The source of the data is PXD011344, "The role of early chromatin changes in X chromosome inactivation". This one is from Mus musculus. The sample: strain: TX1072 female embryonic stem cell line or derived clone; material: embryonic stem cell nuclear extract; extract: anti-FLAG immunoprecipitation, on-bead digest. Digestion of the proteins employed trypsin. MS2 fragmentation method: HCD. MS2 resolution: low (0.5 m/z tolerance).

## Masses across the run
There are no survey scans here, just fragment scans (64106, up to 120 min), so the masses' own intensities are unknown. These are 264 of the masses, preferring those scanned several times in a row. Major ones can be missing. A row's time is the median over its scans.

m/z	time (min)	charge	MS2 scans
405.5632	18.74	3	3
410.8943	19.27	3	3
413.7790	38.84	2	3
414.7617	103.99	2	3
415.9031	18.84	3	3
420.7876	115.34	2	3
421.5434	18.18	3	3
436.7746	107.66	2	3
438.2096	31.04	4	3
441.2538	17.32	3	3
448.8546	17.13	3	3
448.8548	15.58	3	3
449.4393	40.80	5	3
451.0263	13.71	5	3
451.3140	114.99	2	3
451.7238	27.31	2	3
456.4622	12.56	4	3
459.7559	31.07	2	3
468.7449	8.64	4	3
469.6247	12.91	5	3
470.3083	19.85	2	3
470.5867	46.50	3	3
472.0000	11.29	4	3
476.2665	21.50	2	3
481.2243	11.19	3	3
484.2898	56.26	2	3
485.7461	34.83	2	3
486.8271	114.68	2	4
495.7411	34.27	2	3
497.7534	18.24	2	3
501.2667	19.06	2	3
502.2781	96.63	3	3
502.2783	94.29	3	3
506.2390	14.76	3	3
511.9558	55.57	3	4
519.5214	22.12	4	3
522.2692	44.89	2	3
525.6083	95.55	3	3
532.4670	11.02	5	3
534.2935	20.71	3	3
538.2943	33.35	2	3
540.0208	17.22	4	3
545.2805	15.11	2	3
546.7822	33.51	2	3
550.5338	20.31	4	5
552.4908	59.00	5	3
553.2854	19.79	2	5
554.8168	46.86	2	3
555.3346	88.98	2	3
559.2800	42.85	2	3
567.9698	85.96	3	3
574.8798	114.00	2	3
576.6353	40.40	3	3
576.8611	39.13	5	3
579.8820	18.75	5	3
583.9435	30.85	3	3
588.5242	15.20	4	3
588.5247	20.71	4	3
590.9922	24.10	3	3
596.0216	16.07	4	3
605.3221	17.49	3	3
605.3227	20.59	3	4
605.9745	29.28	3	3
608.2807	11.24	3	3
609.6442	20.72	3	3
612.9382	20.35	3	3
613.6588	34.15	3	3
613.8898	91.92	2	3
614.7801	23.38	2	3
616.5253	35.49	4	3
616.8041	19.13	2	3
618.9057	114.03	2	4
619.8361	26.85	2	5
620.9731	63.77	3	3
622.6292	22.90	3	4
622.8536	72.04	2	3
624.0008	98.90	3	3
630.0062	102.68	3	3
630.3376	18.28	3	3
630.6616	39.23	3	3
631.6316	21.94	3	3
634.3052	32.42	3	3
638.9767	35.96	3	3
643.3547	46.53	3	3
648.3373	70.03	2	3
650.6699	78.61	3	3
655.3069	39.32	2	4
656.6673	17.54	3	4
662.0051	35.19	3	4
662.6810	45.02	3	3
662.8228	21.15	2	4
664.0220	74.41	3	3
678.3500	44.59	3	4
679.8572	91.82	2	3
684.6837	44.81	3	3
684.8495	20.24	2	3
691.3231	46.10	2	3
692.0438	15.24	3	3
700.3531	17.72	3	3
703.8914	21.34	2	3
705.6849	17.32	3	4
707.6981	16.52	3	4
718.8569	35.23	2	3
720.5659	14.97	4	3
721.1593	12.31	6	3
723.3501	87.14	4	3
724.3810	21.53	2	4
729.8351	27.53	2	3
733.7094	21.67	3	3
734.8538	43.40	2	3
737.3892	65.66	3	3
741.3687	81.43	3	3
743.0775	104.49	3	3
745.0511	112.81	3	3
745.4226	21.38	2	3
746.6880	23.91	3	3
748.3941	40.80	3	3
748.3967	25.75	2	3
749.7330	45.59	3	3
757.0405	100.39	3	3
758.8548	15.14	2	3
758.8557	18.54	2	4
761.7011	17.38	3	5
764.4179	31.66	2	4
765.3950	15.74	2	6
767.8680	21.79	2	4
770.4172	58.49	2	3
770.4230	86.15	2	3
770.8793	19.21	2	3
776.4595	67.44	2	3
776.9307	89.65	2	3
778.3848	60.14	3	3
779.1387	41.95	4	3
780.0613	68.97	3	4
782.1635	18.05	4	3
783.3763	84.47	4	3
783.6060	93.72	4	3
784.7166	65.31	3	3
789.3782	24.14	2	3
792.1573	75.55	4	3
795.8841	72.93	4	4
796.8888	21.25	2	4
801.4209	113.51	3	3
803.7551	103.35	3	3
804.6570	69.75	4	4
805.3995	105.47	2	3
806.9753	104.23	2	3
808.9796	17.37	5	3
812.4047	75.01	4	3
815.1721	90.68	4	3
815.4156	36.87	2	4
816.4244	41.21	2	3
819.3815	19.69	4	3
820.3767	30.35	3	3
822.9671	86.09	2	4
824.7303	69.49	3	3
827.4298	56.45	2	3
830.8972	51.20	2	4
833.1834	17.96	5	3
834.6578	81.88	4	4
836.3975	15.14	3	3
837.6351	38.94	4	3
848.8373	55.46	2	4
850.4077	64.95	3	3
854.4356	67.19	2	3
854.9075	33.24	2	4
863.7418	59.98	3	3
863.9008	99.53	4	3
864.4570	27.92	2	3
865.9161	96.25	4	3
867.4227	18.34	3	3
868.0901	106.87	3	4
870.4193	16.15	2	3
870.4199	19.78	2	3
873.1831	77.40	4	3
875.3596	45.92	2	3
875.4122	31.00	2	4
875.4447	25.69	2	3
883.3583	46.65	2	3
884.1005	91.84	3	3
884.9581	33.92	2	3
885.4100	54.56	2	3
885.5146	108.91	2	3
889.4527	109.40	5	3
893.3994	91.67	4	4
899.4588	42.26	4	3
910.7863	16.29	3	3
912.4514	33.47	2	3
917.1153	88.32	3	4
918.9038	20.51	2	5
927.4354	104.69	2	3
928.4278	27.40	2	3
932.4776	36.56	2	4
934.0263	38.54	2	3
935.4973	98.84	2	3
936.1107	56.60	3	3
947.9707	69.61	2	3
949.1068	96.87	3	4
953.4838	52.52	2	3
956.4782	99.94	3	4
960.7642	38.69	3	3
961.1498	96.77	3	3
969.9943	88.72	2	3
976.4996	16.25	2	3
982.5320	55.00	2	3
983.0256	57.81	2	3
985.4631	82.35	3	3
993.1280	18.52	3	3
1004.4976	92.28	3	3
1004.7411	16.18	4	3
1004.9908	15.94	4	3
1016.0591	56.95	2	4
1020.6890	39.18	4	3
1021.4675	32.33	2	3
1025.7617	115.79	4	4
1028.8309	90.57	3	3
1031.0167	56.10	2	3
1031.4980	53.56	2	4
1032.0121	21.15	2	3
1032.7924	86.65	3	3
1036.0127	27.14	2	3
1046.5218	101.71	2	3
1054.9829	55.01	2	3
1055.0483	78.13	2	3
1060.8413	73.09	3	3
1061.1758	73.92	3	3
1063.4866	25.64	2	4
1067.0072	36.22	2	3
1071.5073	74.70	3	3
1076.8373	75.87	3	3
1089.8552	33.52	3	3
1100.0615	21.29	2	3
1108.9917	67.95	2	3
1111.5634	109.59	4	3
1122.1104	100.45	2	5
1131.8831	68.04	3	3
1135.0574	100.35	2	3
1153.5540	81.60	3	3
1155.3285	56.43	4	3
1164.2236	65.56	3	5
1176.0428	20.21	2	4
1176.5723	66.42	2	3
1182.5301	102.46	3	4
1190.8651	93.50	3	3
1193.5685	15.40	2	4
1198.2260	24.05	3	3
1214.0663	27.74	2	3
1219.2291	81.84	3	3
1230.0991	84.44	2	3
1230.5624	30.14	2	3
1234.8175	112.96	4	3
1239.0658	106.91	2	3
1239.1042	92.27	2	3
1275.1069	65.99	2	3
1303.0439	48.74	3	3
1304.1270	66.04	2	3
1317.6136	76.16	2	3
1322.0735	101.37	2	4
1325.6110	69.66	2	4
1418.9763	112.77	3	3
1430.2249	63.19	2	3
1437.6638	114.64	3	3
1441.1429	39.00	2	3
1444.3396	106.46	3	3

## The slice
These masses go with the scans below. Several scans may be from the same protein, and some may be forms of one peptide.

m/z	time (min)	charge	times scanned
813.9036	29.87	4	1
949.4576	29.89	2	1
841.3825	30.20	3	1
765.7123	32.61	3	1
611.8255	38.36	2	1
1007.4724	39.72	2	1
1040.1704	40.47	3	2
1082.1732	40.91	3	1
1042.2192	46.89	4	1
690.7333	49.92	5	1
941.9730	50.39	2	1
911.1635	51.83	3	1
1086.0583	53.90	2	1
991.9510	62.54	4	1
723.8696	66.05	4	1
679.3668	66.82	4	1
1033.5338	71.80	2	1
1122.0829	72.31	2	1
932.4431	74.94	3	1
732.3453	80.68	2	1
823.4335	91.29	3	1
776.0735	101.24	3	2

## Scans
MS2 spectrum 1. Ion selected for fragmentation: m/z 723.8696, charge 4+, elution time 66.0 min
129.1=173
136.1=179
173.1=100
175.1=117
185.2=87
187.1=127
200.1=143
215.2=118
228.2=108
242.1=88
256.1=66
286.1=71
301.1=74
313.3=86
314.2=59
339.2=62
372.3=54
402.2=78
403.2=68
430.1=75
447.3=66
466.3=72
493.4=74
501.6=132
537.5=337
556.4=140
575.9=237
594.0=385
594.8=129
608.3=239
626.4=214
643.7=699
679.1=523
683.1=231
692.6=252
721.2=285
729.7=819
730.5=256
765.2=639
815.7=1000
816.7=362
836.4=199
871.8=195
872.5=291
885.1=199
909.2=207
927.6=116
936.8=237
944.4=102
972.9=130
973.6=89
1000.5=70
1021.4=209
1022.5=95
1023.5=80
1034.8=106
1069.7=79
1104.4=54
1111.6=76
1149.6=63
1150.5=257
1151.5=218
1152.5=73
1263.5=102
Best match: unknown

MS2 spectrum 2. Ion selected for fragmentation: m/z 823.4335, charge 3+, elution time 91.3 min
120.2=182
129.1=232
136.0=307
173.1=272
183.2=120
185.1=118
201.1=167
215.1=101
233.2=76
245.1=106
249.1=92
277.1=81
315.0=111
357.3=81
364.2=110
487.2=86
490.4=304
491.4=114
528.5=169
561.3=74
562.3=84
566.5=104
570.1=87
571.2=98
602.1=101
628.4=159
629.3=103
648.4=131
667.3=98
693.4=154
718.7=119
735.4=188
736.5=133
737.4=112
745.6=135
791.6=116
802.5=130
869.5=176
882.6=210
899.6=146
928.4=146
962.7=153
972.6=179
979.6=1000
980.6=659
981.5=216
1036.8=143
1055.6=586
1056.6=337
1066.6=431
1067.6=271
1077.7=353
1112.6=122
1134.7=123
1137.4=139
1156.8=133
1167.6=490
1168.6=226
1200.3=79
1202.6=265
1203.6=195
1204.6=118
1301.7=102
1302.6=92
Best match: LLHSFVDSVGFVTSPFSSSSVLR
Est. probability: 99%
Protein: Sterol regulatory element-binding protein 2 (Srebf2, Q3U1N2)
Annotation:
- y9+, 979.6
- y9+ isotope, 980.6
- b10+, 1055.6
- y11+, 1167.6
- y10+, 1066.6
- b10+ isotope, 1056.6
- y9++, 490.4
- y10+ isotope, 1067.6
- b11+, 1202.6
- y11+ isotope, 1168.6
- y8+, 882.6
- b11+ isotope, 1203.6
- y7+, 735.4
- imm F, 120.2
- b10++, 528.5
- b8+, 899.6
- b14++, 745.6
- y6+, 648.4
- y21-H2O++, 1112.6
- b3+, 364.2
- b12+, 1301.7
- b11++, 602.1
- b12+ isotope, 1302.6
- y5+, 561.3

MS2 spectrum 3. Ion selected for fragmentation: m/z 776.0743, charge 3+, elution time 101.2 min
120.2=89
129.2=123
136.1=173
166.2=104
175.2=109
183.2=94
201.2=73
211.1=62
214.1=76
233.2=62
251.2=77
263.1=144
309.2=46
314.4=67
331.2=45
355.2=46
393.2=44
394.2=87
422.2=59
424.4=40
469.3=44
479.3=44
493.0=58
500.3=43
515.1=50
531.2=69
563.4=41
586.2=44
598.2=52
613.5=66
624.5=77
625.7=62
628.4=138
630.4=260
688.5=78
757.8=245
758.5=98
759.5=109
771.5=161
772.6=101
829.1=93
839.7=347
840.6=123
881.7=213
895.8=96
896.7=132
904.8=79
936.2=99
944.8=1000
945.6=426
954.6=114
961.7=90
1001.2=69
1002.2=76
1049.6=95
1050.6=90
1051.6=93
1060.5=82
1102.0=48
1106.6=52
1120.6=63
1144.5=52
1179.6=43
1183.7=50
Best match: GNGPLPLGGSGLMEEMSALLARR
Est. probability: 98%
Protein: Protein enabled homolog (Enah, Q03173)
Annotation:
- y18++, 944.8
- y16++, 839.7
- y18+++, 630.4
- y5+, 628.4
- y1+, 175.2
- y2++, 166.2
- y17++, 895.8
- y20++, 1049.6
- b8-H2O+, 688.5
- a3+, 201.2
- y19++, 1001.2
- b3-H2O+, 211.1
- b5-NH3+, 422.2
- b4-NH3+, 309.2
- y2+, 331.2

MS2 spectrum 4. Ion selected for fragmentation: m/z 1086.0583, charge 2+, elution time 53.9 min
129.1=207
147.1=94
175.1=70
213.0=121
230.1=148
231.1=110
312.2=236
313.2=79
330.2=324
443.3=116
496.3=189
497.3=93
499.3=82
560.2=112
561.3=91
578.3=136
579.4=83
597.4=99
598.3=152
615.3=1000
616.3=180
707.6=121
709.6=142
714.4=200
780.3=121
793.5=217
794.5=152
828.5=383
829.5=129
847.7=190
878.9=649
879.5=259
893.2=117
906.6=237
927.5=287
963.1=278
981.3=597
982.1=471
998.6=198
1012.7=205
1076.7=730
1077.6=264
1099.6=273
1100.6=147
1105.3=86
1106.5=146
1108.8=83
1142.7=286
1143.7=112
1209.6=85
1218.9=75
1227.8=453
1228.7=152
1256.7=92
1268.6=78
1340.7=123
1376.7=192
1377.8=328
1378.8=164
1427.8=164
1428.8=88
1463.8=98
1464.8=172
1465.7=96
Best match: NSQLTAESIQTAVNVPAANSR
Est. probability: 98%
Protein: Outer kinetochore KNL1 complex subunit KNL1 (Knl1, Q66JQ7)
Annotation:
- y6+ or b6+, 615.3
- parent-H2O++, 1076.7
- y12+, 1227.8
- y8+, 828.5
- b3+, 330.2
- y9+ or b9-NH3+, 927.5
- y11+, 1099.6
- b3-H2O+, 312.2
- y7+, 714.4
- y10+, 998.6
- y14+, 1427.8
- b6-NH3+ or y6-NH3+, 598.3
- y12+ isotope, 1228.7
- y11+ isotope, 1100.6
- y8+ isotope, 829.5
- y13+, 1340.7
- b4+, 443.3
- y6-H2O+ or b6-H2O+, 597.4
- y14+ isotope, 1428.8
- y1+, 175.1

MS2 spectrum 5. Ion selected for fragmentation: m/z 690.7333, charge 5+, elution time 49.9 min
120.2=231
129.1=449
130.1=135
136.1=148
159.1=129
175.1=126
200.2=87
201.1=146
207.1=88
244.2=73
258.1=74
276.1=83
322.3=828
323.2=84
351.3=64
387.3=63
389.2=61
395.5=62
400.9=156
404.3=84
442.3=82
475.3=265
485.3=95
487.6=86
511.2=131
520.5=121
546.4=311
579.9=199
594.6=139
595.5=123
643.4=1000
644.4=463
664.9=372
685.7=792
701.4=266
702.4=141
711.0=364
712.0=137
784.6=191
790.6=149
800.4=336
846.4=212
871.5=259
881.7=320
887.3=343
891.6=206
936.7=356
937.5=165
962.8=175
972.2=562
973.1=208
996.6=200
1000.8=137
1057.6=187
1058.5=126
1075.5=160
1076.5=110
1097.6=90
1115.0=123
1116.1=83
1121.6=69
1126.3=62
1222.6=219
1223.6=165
Best match: SENRVDVTSSFPMTETVHHSPAYSFPAATQR
Est. probability: 90%
Protein: DISP complex protein LRCH3 (Lrch3, Q8BVU0)
Annotation:
- y6+, 643.4
- y6++, 322.3
- y6+ isotope, 644.4
- y19+++, 711.0
- b25+++, 936.7
- b7+, 800.4
- y5+, 546.4
- b6+, 701.4
- y4+, 475.3
- imm F, 120.2
- b11+, 1222.6
- b16++, 891.6
- b11+ isotope, 1223.6
- b10+, 1075.5
- b7++, 400.9
- imm Y, 136.1
- b6+ isotope, 702.4
- y18++ or b18-H2O++, 1000.8
- y1+, 175.1
- b10+ isotope, 1076.5
- y3+, 404.3
- b4++, 244.2
- b6++, 351.3
- y3-NH3+, 387.3

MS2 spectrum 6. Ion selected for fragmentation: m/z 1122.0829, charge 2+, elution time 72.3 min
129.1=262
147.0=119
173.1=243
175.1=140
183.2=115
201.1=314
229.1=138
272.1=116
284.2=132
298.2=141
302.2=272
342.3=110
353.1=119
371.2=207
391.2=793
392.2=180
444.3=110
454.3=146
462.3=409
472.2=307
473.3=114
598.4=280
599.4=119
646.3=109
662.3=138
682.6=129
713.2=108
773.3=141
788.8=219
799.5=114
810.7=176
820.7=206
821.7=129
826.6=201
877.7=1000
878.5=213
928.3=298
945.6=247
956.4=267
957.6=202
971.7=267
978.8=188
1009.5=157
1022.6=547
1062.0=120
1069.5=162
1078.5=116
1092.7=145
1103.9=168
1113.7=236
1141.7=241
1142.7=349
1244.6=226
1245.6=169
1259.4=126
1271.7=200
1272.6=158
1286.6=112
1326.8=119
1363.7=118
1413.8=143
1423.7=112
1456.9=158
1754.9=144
Best match: SITSTPLSGKESVFFAEAPFK
Est. probability: 99%
Protein: Ankycorbin (Rai14, Q9EP71)
Annotation:
- y16++, 877.7
- y3+, 391.2
- y4+, 462.3
- y10+, 1142.7
- b2+, 201.1
- b5-H2O+, 472.2
- b3+, 302.2
- y8+, 956.4
- y18++, 971.7
- y1-H2O+, 129.1
- a2+, 173.1
- b4-H2O+, 371.2
- y8+ isotope, 957.6
- y11+, 1271.7
- y3+ isotope, 392.2
- y11+ isotope, 1272.6
- y6+, 662.3
- b3-H2O+, 284.2
- y1+, 147.0
- y20++, 1078.5
- b2-H2O+, 183.2
- b5-H2O+ isotope, 473.3
- y4-H2O+, 444.3

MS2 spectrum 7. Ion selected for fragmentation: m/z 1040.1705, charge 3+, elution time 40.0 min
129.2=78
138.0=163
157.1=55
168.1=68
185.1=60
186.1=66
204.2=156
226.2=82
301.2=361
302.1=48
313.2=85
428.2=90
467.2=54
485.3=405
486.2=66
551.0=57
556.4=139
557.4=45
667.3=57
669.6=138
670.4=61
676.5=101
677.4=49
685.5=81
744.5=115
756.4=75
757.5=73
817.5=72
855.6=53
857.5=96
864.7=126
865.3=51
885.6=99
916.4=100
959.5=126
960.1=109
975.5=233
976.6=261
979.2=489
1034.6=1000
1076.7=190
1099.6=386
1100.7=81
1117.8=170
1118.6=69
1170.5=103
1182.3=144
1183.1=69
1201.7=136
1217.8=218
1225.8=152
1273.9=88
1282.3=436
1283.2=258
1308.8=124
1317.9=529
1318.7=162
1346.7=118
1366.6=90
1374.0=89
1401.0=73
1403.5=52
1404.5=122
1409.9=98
Best match: SPKDKEAEADLSFQSFHSTQTDLAPSPGK
Est. probability: 99%
Protein: Ankycorbin (Rai14, Q9EP71)
Annotation:
- parent-H2O+++, 1034.6
- b24++, 1317.9
- y27+++, 979.2
- y24++ or b23++, 1282.3
- y5+, 485.3
- y3+, 301.2
- y23++, 1217.8
- y21++ or b20++, 1117.8
- y2+, 204.2
- b22++, 1225.8
- y22++, 1182.3
- y6+ or b5+, 556.4
- y7+, 669.6
- y12+, 1201.7
- b24-H2O++, 1308.8
- y9+, 885.6
- b26++, 1409.9
- a8+, 857.5
- b4+, 428.2
- b25++, 1366.6
- b3+, 313.2
- b6+, 685.5
- y1-H2O+, 129.2
- b7+, 756.4
- b15++, 817.5
- b2-NH3+, 168.1
- y2-H2O+, 186.1
- y5+ isotope, 486.2
- y7+ isotope, 670.4
- b2+, 185.1

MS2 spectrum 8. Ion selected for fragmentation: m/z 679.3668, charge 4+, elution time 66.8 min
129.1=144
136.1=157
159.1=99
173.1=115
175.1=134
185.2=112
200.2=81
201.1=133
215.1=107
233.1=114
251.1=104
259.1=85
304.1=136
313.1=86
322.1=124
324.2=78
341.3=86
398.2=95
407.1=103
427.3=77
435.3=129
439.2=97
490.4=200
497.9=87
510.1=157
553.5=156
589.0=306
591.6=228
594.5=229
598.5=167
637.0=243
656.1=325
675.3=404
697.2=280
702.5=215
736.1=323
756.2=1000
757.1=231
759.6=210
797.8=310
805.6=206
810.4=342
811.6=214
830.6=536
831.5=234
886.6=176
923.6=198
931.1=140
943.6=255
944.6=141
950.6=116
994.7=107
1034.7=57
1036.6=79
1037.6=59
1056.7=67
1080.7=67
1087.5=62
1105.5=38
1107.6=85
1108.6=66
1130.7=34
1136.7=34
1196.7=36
Best match: [Gln->pyro-Glu]-QLVDAHKENSVSITEHLQVITTLR
Est. probability: 99%
Protein: Ankycorbin (Rai14, Q9EP71)
Annotation:
- y13++, 756.2
- y7+, 830.6
- parent-H2O++++, 675.3
- y11++, 656.1
- y19+++, 736.1
- y21+++, 797.8
- y8+, 943.6
- y7+ isotope, 831.5
- b16+++, 591.6
- y6+, 702.5
- y20+++, 759.6
- y14++, 805.6
- y4+, 490.4
- b16++, 886.6
- b9++, 510.1
- b10++, 553.5
- y8+ isotope, 944.6
- y1+, 175.1
- b4+, 439.2
- b3+, 324.2
- y9+, 1080.7
- b19++, 1056.7
- b10-H2O+, 1087.5
- y18++, 1034.7
- b10+, 1105.5

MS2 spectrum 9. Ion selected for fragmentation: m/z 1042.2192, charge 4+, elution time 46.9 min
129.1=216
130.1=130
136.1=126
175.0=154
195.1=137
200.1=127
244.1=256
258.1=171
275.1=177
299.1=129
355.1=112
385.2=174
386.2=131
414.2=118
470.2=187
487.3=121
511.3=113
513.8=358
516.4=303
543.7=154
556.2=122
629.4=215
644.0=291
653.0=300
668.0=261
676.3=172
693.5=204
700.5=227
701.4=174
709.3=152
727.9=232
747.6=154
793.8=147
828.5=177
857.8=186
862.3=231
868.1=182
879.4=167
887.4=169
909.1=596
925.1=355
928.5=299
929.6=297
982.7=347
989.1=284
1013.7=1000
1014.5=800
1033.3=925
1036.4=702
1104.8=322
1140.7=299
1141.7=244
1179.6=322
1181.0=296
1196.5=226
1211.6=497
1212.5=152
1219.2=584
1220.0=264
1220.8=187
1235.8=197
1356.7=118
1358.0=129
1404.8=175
Best match: DQSNKQGDETNSVGEEGTATQDTSSQDSENPTQALLQQK
Est. probability: 90%
Protein: Protein NYNRIN (Nynrin, Q5DTZ0)
Annotation:
- y9++, 513.8
- y4+, 516.4
- b12++, 653.0
- y10+, 1140.7
- b2+, 244.1
- y10+ isotope, 1141.7
- y6+, 700.5
- y22++, 1196.5
- y1-H2O+, 129.1
- y5+, 629.4
- y2+, 275.1
- y7+, 828.5
- y3-H2O+, 385.2
- y2-NH3+, 258.1
- b5-NH3+, 556.2
- y12+, 1356.7

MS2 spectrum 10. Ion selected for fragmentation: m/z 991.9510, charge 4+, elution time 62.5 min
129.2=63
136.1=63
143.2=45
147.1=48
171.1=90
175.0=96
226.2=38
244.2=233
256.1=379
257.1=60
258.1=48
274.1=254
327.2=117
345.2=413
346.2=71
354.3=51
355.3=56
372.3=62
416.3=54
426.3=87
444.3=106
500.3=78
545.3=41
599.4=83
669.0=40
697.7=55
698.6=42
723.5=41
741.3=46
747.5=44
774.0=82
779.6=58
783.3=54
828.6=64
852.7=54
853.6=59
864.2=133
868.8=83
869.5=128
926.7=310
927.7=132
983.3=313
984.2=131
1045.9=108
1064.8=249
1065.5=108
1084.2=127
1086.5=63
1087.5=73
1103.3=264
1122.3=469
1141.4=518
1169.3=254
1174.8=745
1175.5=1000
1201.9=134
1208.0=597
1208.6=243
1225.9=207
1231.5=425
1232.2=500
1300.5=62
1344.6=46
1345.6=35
Best match: SSVAVTNGGVEHDLDQIDYIDSCTTEEEENDVKQPK
Est. probability: 99%
Protein: DISP complex protein LRCH3 (Lrch3, Q8BVU0)
Annotation:
- y31+++, 1174.8
- y32+++, 1208.0
- y19++, 1122.3
- y33+++, 1231.5
- b4+, 345.2
- b3-H2O+, 256.1
- y16++, 926.7
- y29+++, 1103.3
- b3+, 274.1
- y18++, 1064.8
- y2+, 244.2
- y28+++, 1084.2
- b4-H2O+, 327.2
- b5+, 444.3
- b2+, 175.0
- b5-H2O+, 426.3
- y15++, 868.8
- y5+, 599.4
- y13++, 774.0
- y4+, 500.3
- y7+, 828.6
- imm Y, 136.1
- y1-H2O+, 129.2
- y9+, 1086.5
- y3+, 372.3
- y3-NH3+, 355.3
- a5+, 416.3
- y3-H2O+, 354.3
- y11+, 1344.6
- b15++, 741.3
- y12++, 723.5
- b6+, 545.3
- y2-H2O+, 226.2
- y11+ isotope, 1345.6

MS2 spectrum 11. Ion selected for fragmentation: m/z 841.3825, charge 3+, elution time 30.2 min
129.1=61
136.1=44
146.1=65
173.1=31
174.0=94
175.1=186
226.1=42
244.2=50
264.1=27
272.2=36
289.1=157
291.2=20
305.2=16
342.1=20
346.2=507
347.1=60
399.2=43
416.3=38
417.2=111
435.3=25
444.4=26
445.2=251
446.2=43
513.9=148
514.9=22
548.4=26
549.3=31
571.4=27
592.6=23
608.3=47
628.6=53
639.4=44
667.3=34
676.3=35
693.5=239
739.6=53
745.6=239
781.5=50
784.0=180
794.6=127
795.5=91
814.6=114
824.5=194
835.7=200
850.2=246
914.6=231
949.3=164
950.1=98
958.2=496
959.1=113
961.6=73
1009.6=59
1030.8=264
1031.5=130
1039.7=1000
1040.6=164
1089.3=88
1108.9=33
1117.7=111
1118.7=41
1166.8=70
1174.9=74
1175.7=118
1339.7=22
Best match: [Acetyl]-MDGVYSEANEENDNTQRPVRR
Est. probability: 99%
Protein: Outer kinetochore KNL1 complex subunit KNL1 (Knl1, Q66JQ7)
Annotation:
- y17++, 1039.7
- b3+, 346.2
- y16++, 958.2
- b4+, 445.2
- y14++, 850.2
- y19+++, 745.6
- y15++, 914.6
- parent-H2O+++, 835.7
- y1+, 175.1
- b2+, 289.1
- y8++, 513.9
- y13++, 814.6
- y19++, 1117.7
- a4+, 417.2
- b1+, 174.0
- y18++, 1089.3
- a1+, 146.1
- y10++, 628.6
- b5+, 608.3
- imm Y, 136.1
- b4+ isotope, 446.2
- a6+, 667.3
- y4++, 264.1
- y9++, 571.4

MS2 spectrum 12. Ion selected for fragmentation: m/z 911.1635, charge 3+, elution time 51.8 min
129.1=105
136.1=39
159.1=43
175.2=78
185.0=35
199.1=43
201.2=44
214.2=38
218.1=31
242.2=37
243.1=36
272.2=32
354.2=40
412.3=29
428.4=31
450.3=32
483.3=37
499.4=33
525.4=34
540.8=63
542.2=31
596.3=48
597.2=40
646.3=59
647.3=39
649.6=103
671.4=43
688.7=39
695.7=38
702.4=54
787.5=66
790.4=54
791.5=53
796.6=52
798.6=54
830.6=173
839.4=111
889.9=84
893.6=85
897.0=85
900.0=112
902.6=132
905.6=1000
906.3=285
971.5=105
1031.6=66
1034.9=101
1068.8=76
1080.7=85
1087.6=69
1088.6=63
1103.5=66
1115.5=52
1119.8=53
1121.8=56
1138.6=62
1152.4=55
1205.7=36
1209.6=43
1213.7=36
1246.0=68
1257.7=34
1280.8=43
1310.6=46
Compared with scan 8, this peptide measures about 17.03 Da heavier. Recurring here: that scan's y1+, y7+, y9+ and y18++.
Best match: QLVDAHKENSVSITEHLQVITTLR
Est. probability: 99%
Protein: Ankycorbin (Rai14, Q9EP71)
Annotation:
- parent-H2O+++, 905.6
- y16++, 906.3
- y7+, 830.6
- y18++, 1034.9
- y9+, 1080.7
- y16-H2O++, 897.0
- a8+, 893.6
- y1+, 175.2
- y22++, 1246.0
- y20++, 1138.6
- b20++, 1121.8
- y10+, 1209.6
- a2+, 214.2
- b2+, 242.2

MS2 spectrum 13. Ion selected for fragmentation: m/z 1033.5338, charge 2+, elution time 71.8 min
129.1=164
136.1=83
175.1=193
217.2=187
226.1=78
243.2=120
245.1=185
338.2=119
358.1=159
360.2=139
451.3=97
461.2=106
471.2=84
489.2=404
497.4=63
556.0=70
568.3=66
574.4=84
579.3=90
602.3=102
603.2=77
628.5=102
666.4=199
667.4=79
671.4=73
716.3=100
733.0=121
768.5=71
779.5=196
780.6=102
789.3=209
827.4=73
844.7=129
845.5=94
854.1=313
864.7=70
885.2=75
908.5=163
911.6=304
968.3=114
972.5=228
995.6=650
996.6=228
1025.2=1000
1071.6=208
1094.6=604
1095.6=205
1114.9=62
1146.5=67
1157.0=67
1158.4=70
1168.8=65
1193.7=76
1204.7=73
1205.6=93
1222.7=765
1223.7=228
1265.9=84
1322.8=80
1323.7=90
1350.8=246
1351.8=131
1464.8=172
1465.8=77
Best match: MIDELNKQVSELSQLYR
Est. probability: 99%
Protein: Ankycorbin (Rai14, Q9EP71)
Annotation:
- y10+, 1222.7
- y8+, 995.6
- y9+, 1094.6
- b4+, 489.2
- y14++, 854.1
- y15++, 911.6
- y11+, 1350.8
- b8+, 972.5
- y10+ isotope, 1223.7
- y8+ isotope, 996.6
- b9+, 1071.6
- y9+ isotope, 1095.6
- y5+, 666.4
- y6+, 779.5
- y1+, 175.1
- a2+, 217.2
- b2+, 245.1
- y12+, 1464.8
- y7+, 908.5
- b3+, 360.2
- y11+ isotope, 1351.8
- y12++, 733.0
- y2+, 338.2
- y16++, 968.3
- a4+, 461.2
- b5+, 602.3
- y6+ isotope, 780.6
- b6+, 716.3
- y3+, 451.3
- y10-NH3+, 1205.6
- y4+, 579.3
- a5+, 574.4
- b4-H2O+, 471.2
- imm Y, 136.1
- y5+ isotope, 667.4
- y12+ isotope, 1465.8
- b7-NH3+, 827.4
- y10-H2O+, 1204.7

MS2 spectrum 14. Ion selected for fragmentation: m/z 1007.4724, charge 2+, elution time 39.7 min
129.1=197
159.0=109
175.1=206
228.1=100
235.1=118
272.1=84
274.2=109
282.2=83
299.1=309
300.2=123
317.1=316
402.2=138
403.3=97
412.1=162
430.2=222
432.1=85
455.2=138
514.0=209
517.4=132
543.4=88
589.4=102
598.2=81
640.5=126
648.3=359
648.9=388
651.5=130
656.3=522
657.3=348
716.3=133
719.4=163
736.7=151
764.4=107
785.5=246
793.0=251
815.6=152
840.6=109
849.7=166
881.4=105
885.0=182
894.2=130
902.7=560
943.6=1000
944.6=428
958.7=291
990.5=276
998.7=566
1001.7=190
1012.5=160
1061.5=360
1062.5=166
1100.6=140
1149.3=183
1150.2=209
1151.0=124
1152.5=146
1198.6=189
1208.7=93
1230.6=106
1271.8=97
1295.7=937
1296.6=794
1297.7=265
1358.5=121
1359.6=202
Best match: ASSAISSDPHFEEPGPMVR
Est. probability: 99%
Protein: Protein PRRC2A (Prrc2a, Q7TSC1)
Annotation:
- y11+, 1295.7
- y11+ isotope, 1296.6
- parent-H2O++, 998.7
- y6+, 656.3
- y9+, 1061.5
- y11++, 648.3
- b4+, 317.1
- b4-H2O+, 299.1
- y14++, 793.0
- y7+, 785.5
- b5+, 430.2
- y1+, 175.1
- y10+, 1198.6
- y16++, 885.0
- y9+ isotope, 1062.5
- b5-H2O+, 412.1
- b11+, 1100.6
- a5+, 402.2
- b6+, 517.4
- b13+, 1358.5
- b2+, 159.0
- y2+, 274.2
- b3-H2O+, 228.1

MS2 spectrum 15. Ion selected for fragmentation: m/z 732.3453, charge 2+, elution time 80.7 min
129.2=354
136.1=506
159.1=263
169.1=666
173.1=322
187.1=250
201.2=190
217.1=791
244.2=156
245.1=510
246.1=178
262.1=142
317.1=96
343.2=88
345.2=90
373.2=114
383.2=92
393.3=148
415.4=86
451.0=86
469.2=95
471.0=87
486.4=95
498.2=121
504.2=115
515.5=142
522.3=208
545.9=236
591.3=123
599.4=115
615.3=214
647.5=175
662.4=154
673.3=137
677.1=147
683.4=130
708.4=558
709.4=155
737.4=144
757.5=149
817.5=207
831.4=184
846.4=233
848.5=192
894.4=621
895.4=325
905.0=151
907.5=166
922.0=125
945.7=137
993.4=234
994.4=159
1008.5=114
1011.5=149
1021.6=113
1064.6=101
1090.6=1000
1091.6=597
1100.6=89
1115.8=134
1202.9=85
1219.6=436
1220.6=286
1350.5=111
Best match: LMEPVWWEMSR
Est. probability: 99%
Protein: Protein NYNRIN (Nynrin, Q5DTZ0)
Annotation:
- y8+, 1090.6
- a2+, 217.1
- y6+, 894.4
- y8+ isotope, 1091.6
- y5+, 708.4
- b2+, 245.1
- y9+, 1219.6
- y6+ isotope, 895.4
- y9+ isotope, 1220.6
- imm W, 159.1
- y8++, 545.9
- y7+, 993.4
- y4+, 522.3
- y7+ isotope, 994.4
- y2-H2O+, 244.2
- y5+ isotope, 709.4
- y3+, 393.3
- y2+, 262.1
- y4-H2O+, 504.2
- y10+, 1350.5

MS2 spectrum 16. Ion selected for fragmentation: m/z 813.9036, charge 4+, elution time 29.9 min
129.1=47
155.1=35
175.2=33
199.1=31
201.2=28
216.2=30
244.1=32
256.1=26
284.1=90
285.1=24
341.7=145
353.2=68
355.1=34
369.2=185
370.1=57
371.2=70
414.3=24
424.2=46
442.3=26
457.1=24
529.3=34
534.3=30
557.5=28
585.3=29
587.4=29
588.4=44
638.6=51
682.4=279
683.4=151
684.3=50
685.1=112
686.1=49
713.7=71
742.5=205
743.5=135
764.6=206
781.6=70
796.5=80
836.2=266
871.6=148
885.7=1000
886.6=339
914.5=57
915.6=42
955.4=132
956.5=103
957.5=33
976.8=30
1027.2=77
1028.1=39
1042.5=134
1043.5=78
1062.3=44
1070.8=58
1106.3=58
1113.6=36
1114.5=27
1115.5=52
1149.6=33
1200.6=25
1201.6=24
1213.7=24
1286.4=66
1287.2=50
Best match: GSAEGPPKRPGGPSPLNAVPGESASGSEPSEPPR
Est. probability: 90%
Protein: Protein PRRC2A (Prrc2a, Q7TSC1)
Annotation:
- b19++, 885.7
- y6+, 682.4
- b18++, 836.2
- y15++, 742.5
- y3+, 369.2
- y6+ isotope, 683.4
- y6++, 341.7
- y10+, 1042.5
- y9+, 955.4
- b22+++, 685.1
- y9+ isotope, 956.5
- y10+ isotope, 1043.5
- b28++, 1286.4
- b23++, 1070.8
- b24++, 1106.3
- y3+ isotope, 370.1
- y11+, 1113.6
- b25++, 1149.6
- y1+, 175.2
- b3+, 216.2
- y5+, 585.3
- y11+ isotope, 1114.5
- y12+, 1200.6

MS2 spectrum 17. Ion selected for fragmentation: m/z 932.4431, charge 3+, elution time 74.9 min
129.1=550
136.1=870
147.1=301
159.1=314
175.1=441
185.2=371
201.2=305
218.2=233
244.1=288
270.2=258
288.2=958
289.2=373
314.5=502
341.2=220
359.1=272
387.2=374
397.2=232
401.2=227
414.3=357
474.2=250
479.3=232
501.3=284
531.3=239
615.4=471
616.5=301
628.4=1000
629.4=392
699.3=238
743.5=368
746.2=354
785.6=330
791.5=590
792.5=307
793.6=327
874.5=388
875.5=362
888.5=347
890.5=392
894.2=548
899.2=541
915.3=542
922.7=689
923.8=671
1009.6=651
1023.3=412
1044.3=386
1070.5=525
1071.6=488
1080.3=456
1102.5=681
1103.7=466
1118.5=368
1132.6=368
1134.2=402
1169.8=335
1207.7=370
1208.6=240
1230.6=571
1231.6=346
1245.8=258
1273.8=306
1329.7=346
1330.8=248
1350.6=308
Best match: RSGTSSGLQANSRAGWSDSSQVSSPER via the M+1 peak
Est. probability: 70%
Also possible: TKEDQDPRTTTPHQETENERPER via the M+1 peak, 5%
Protein: Caprin-2 (Caprin2, Q05A80), if the peptide is right
Annotation (best match):
- a1+, 129.1
- y1+, 175.1
- b9+, 874.5
- b8+, 746.2
- imm W, 159.1
- b2+, 244.1
- y3+, 401.2

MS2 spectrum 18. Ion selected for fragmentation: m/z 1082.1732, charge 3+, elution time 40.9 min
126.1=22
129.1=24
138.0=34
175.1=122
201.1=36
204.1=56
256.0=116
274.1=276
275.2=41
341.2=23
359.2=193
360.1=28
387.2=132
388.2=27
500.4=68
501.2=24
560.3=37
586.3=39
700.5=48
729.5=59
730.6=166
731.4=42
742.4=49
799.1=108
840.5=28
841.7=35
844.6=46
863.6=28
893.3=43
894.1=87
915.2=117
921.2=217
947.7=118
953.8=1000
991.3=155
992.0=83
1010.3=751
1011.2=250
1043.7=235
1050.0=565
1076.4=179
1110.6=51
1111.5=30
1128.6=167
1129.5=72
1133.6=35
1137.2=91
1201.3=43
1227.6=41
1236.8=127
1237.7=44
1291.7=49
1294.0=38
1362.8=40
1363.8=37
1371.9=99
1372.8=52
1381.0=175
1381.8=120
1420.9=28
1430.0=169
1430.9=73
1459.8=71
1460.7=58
Best match: ASDIPSSDAKSS[Phospho]PPVEHPAGTSTTDNDVIIR
Est. probability: 80%
Also possible: ASDIPSSDAKS[Phospho]SPPVEHPAGTSTTDNDVIIR, 15%
Protein: Ankycorbin (Rai14, Q9EP71)
Annotation (best match):
- y27+++ or b29-H3PO4+++, 953.8
- y19++, 1010.3
- b3+, 274.1
- y26+++ or y27-H3PO4+++, 921.2
- a4+, 359.2
- parent-H2O+++, 1076.4
- y26++ or y27-H3PO4++, 1381.0
- y27++ or b29-H3PO4++, 1430.0
- y14++, 730.6
- y28+++, 991.3
- b4+, 387.2
- y23++, 1236.8
- y1+, 175.1
- y27-H2O+++, 947.7
- b3-H2O+, 256.0
- y15++, 799.1
- y21++, 1137.2
- y14+, 1459.8
- y4+, 500.4
- y6+, 729.5
- y14+ isotope, 1460.7
- y12+, 1291.7
- y23-H2O++, 1227.6
- y13+, 1362.8
- y24++, 1294.0
- y13+ isotope, 1363.8
- y3++, 201.1
- y10+, 1133.6
- y16++, 863.6
- b4+ isotope, 388.2
- y4+ isotope, 501.2

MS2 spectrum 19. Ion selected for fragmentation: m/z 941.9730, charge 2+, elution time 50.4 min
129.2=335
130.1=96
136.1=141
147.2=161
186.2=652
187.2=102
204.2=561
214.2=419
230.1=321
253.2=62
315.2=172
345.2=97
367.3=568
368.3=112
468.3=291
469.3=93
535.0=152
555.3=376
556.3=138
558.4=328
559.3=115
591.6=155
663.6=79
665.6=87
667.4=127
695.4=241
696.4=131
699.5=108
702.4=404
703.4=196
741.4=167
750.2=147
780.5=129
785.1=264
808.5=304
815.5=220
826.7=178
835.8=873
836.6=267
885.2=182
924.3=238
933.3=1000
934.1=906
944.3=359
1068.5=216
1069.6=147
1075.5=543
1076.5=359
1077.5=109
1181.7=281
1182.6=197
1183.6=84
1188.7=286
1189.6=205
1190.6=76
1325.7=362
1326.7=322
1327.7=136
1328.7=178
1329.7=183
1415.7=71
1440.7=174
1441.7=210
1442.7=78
Best match: NVTKDHIMEIFSTYGK
Est. probability: 99%
Protein: RNA-binding protein with serine-rich domain 1 (Rnps1, Q99M28)
Annotation:
- parent-H2O++, 933.3
- y14++, 835.8
- a2+, 186.2
- y3+, 367.3
- y2+, 204.2
- y9+, 1075.5
- b2+, 214.2
- y6+, 702.4
- y5+, 555.3
- y11+, 1325.7
- y9+ isotope, 1076.5
- y1-H2O+, 129.2
- b5+, 558.4
- y11+ isotope, 1326.7
- b7+, 808.5
- y4+, 468.3
- y10+, 1188.7
- b10+, 1181.7
- y13++, 785.1
- b6+, 695.4
- y7+, 815.5
- b9+, 1068.5
- y10+ isotope, 1189.6
- b10+ isotope, 1182.6
- y6+ isotope, 703.4
- b11+ isotope, 1329.7
- y15++, 885.2
- b11+, 1328.7
- y12+, 1440.7
- b3+, 315.2
- y1+, 147.2
- b10++, 591.6
- b9++, 535.0
- b9+ isotope, 1069.6
- imm Y, 136.1
- y5+ isotope, 556.3
- b6+ isotope, 696.4
- a7+, 780.5
- a6+, 667.4
- b5+ isotope, 559.3
- y3+ isotope, 368.3
- y4+ isotope, 469.3
- y11++, 663.6
- b12+, 1415.7

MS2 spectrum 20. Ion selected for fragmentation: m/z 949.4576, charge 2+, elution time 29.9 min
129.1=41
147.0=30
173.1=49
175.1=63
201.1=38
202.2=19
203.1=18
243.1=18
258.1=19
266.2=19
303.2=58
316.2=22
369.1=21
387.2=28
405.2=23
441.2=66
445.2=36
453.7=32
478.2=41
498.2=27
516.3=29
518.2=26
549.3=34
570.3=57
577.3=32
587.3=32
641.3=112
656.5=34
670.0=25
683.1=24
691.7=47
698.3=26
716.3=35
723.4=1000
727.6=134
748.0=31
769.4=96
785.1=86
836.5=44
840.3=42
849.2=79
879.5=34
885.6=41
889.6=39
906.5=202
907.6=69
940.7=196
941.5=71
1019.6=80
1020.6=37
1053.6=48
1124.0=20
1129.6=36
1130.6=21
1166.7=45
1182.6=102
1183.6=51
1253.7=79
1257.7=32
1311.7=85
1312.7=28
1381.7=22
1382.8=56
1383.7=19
Best match: SLEDAAEYIHKAEHER
Est. probability: 99%
Protein: Ankycorbin (Rai14, Q9EP71)
Annotation:
- y7+, 906.5
- parent-H2O++, 940.7
- y12++, 727.6
- y5+, 641.3
- y9+, 1182.6
- y6+, 769.4
- y13++, 785.1
- y10+, 1311.7
- y8+, 1019.6
- y7+ isotope, 907.6
- y3+, 441.2
- y1+, 175.1
- y4+, 570.3
- y11+, 1382.8
- y9+ isotope, 1183.6
- a2+, 173.1
- b2+, 201.1
- y8+ isotope, 1020.6
- b10+, 1129.6
- b4+, 445.2
- b7+, 716.3
- b8+, 879.5
- b11+, 1257.7
- b6+, 587.3
- b5+, 516.3
- y10+ isotope, 1312.7
- b5-H2O+, 498.2
- b7-H2O+, 698.3
- b10+ isotope, 1130.6
- y11+ isotope, 1383.7

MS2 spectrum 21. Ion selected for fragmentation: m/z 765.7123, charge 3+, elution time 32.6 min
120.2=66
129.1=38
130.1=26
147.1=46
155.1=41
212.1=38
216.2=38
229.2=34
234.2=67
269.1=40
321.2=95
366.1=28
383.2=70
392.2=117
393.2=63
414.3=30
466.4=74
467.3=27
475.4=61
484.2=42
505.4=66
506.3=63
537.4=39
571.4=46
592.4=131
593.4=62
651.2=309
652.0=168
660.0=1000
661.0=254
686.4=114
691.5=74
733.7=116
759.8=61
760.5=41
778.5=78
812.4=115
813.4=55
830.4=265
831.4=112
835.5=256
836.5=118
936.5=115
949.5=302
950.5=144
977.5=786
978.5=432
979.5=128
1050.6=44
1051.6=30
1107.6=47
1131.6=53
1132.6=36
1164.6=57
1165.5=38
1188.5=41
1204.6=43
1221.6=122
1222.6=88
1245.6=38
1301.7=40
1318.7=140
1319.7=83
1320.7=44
Best match: VSRVEDGSFPGGGNTGSVSLASSK
Est. probability: 99%
Protein: Protein enabled homolog (Enah, Q03173)
Annotation:
- y15++, 660.0
- b9+, 977.5
- b9+ isotope, 978.5
- y15-H2O++, 651.2
- a9+, 949.5
- b8+, 830.4
- y9+, 835.5
- y15+, 1318.7
- y6+, 592.4
- y14+, 1221.6
- y9+ isotope, 836.5
- y4+, 392.2
- y16++, 733.7
- y10+, 936.5
- b8-H2O+, 812.4
- b6+, 686.4
- b8+ isotope, 831.4
- y3+, 321.2
- y14+ isotope, 1222.6
- y15+ isotope, 1319.7
- y8+, 778.5
- y7+, 691.5
- y2+, 234.2
- imm F, 120.2
- y5+, 505.4
- y6+ isotope, 593.4
- y13+, 1164.6
- b11+, 1131.6
- y12+, 1107.6
- y1+, 147.1
- b5+, 571.4
- y11+, 1050.6
- b12+, 1188.5
- y8-H2O+, 760.5
- y15-NH3+, 1301.7
- y2-H2O+, 216.2
- y13+ isotope, 1165.5
- y1-H2O+, 129.1
- b13+, 1245.6
- b11+ isotope, 1132.6
- y11+ isotope, 1051.6
- a4+, 414.3

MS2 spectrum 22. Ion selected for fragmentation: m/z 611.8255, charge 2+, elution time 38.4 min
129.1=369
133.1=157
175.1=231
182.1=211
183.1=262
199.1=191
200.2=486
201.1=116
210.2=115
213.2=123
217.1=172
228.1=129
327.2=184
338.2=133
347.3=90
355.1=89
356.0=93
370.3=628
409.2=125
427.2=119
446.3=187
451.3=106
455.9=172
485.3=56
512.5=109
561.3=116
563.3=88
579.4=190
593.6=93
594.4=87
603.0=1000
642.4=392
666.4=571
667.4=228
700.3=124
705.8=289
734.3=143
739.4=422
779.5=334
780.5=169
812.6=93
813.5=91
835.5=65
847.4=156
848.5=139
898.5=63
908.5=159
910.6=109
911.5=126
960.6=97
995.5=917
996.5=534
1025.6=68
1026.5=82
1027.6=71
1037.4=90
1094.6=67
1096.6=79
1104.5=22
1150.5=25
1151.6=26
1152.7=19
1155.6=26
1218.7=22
Compared with scan 13, this peptide measures about 843.42 Da lighter. Recurring here: scan 13's y2+, y3+, y4+, y5+, y6+, y7+, y8+ and y9+. Moved by the same mass: scan 13's b9+ to 228.1 (b2+ here).
Best match: QVSELSQLYR
Est. probability: 99%
Protein: Ankycorbin (Rai14, Q9EP71)
Annotation:
- parent-H2O++, 603.0
- y8+, 995.5
- y5+, 666.4
- y8+ isotope, 996.5
- a2+, 200.2
- y6+, 779.5
- y1+, 175.1
- y5+ isotope, 667.4
- y4+, 579.4
- y6+ isotope, 780.5
- y7+, 908.5
- y2+, 338.2
- b2+, 228.1
- b4-NH3+, 427.2
- y4-H2O+, 561.3
- b2-H2O+, 210.2
- y3+, 451.3
- y9+, 1094.6

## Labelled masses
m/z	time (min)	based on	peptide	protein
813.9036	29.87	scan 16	GSAEGPPKRPGGPSPLNAVPGESASGSEPSEPPR	Prrc2a
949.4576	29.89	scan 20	SLEDAAEYIHKAEHER	Rai14
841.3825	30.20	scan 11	[Acetyl]-MDGVYSEANEENDNTQRPVRR	Knl1
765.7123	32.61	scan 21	VSRVEDGSFPGGGNTGSVSLASSK	Enah
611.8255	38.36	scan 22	QVSELSQLYR	Rai14
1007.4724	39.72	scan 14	ASSAISSDPHFEEPGPMVR	Prrc2a
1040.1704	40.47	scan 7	SPKDKEAEADLSFQSFHSTQTDLAPSPGK	Rai14
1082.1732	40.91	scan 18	ASDIPSSDAKSS[Phospho]PPVEHPAGTSTTDNDVIIR (site uncertain)	Rai14
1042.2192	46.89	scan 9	DQSNKQGDETNSVGEEGTATQDTSSQDSENPTQALLQQK	Nynrin
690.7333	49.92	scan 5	SENRVDVTSSFPMTETVHHSPAYSFPAATQR	Lrch3
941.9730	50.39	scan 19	NVTKDHIMEIFSTYGK	Rnps1
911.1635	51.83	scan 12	QLVDAHKENSVSITEHLQVITTLR	Rai14
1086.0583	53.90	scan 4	NSQLTAESIQTAVNVPAANSR	Knl1
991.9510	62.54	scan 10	SSVAVTNGGVEHDLDQIDYIDSCTTEEEENDVKQPK	Lrch3
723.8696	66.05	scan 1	unknown	-
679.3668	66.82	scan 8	[Gln->pyro-Glu]-QLVDAHKENSVSITEHLQVITTLR	Rai14
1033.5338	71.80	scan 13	MIDELNKQVSELSQLYR	Rai14
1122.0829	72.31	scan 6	SITSTPLSGKESVFFAEAPFK	Rai14
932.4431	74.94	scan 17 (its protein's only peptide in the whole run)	RSGTSSGLQANSRAGWSDSSQVSSPER via the M+1 peak (uncertain)	Caprin2, if the peptide is right (rests on one peptide)
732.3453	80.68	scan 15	LMEPVWWEMSR	Nynrin
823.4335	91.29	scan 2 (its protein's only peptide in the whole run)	LLHSFVDSVGFVTSPFSSSSVLR	Srebf2 (rests on one peptide)
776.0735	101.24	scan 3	GNGPLPLGGSGLMEEMSALLARR	Enah

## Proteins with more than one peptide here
- Scans 3 and 21: 2 peptides of Protein enabled homolog (Enah, Q03173). These scans cover residues 636-659 and 665-687 of its 802 residues.
- Scans 4 and 11: 2 peptides of Outer kinetochore KNL1 complex subunit KNL1 (Knl1, Q66JQ7). These scans cover residues 1-21 and 662-682 of its 2119 residues.
- Scans 5 and 10: 2 peptides of DISP complex protein LRCH3 (Lrch3, Q8BVU0). These scans cover residues 359-394 and 570-600 of its 778 residues.
- Scans 6, 7, 8, 12, 13, 18, 20 and 22: 7 peptides of Ankycorbin (Rai14, Q9EP71). These scans cover residues 293-313, 374-433, 637-653, 667-682 and 717-740 of its 979 residues.
- Scans 9 and 15: 2 peptides of Protein NYNRIN (Nynrin, Q5DTZ0). These scans cover residues 287-325 and 1711-1721 of its 1840 residues.
- Scans 14 and 16: 2 peptides of Protein PRRC2A (Prrc2a, Q7TSC1). These scans cover residues 1519-1537 and 1674-1707 of its 2158 residues.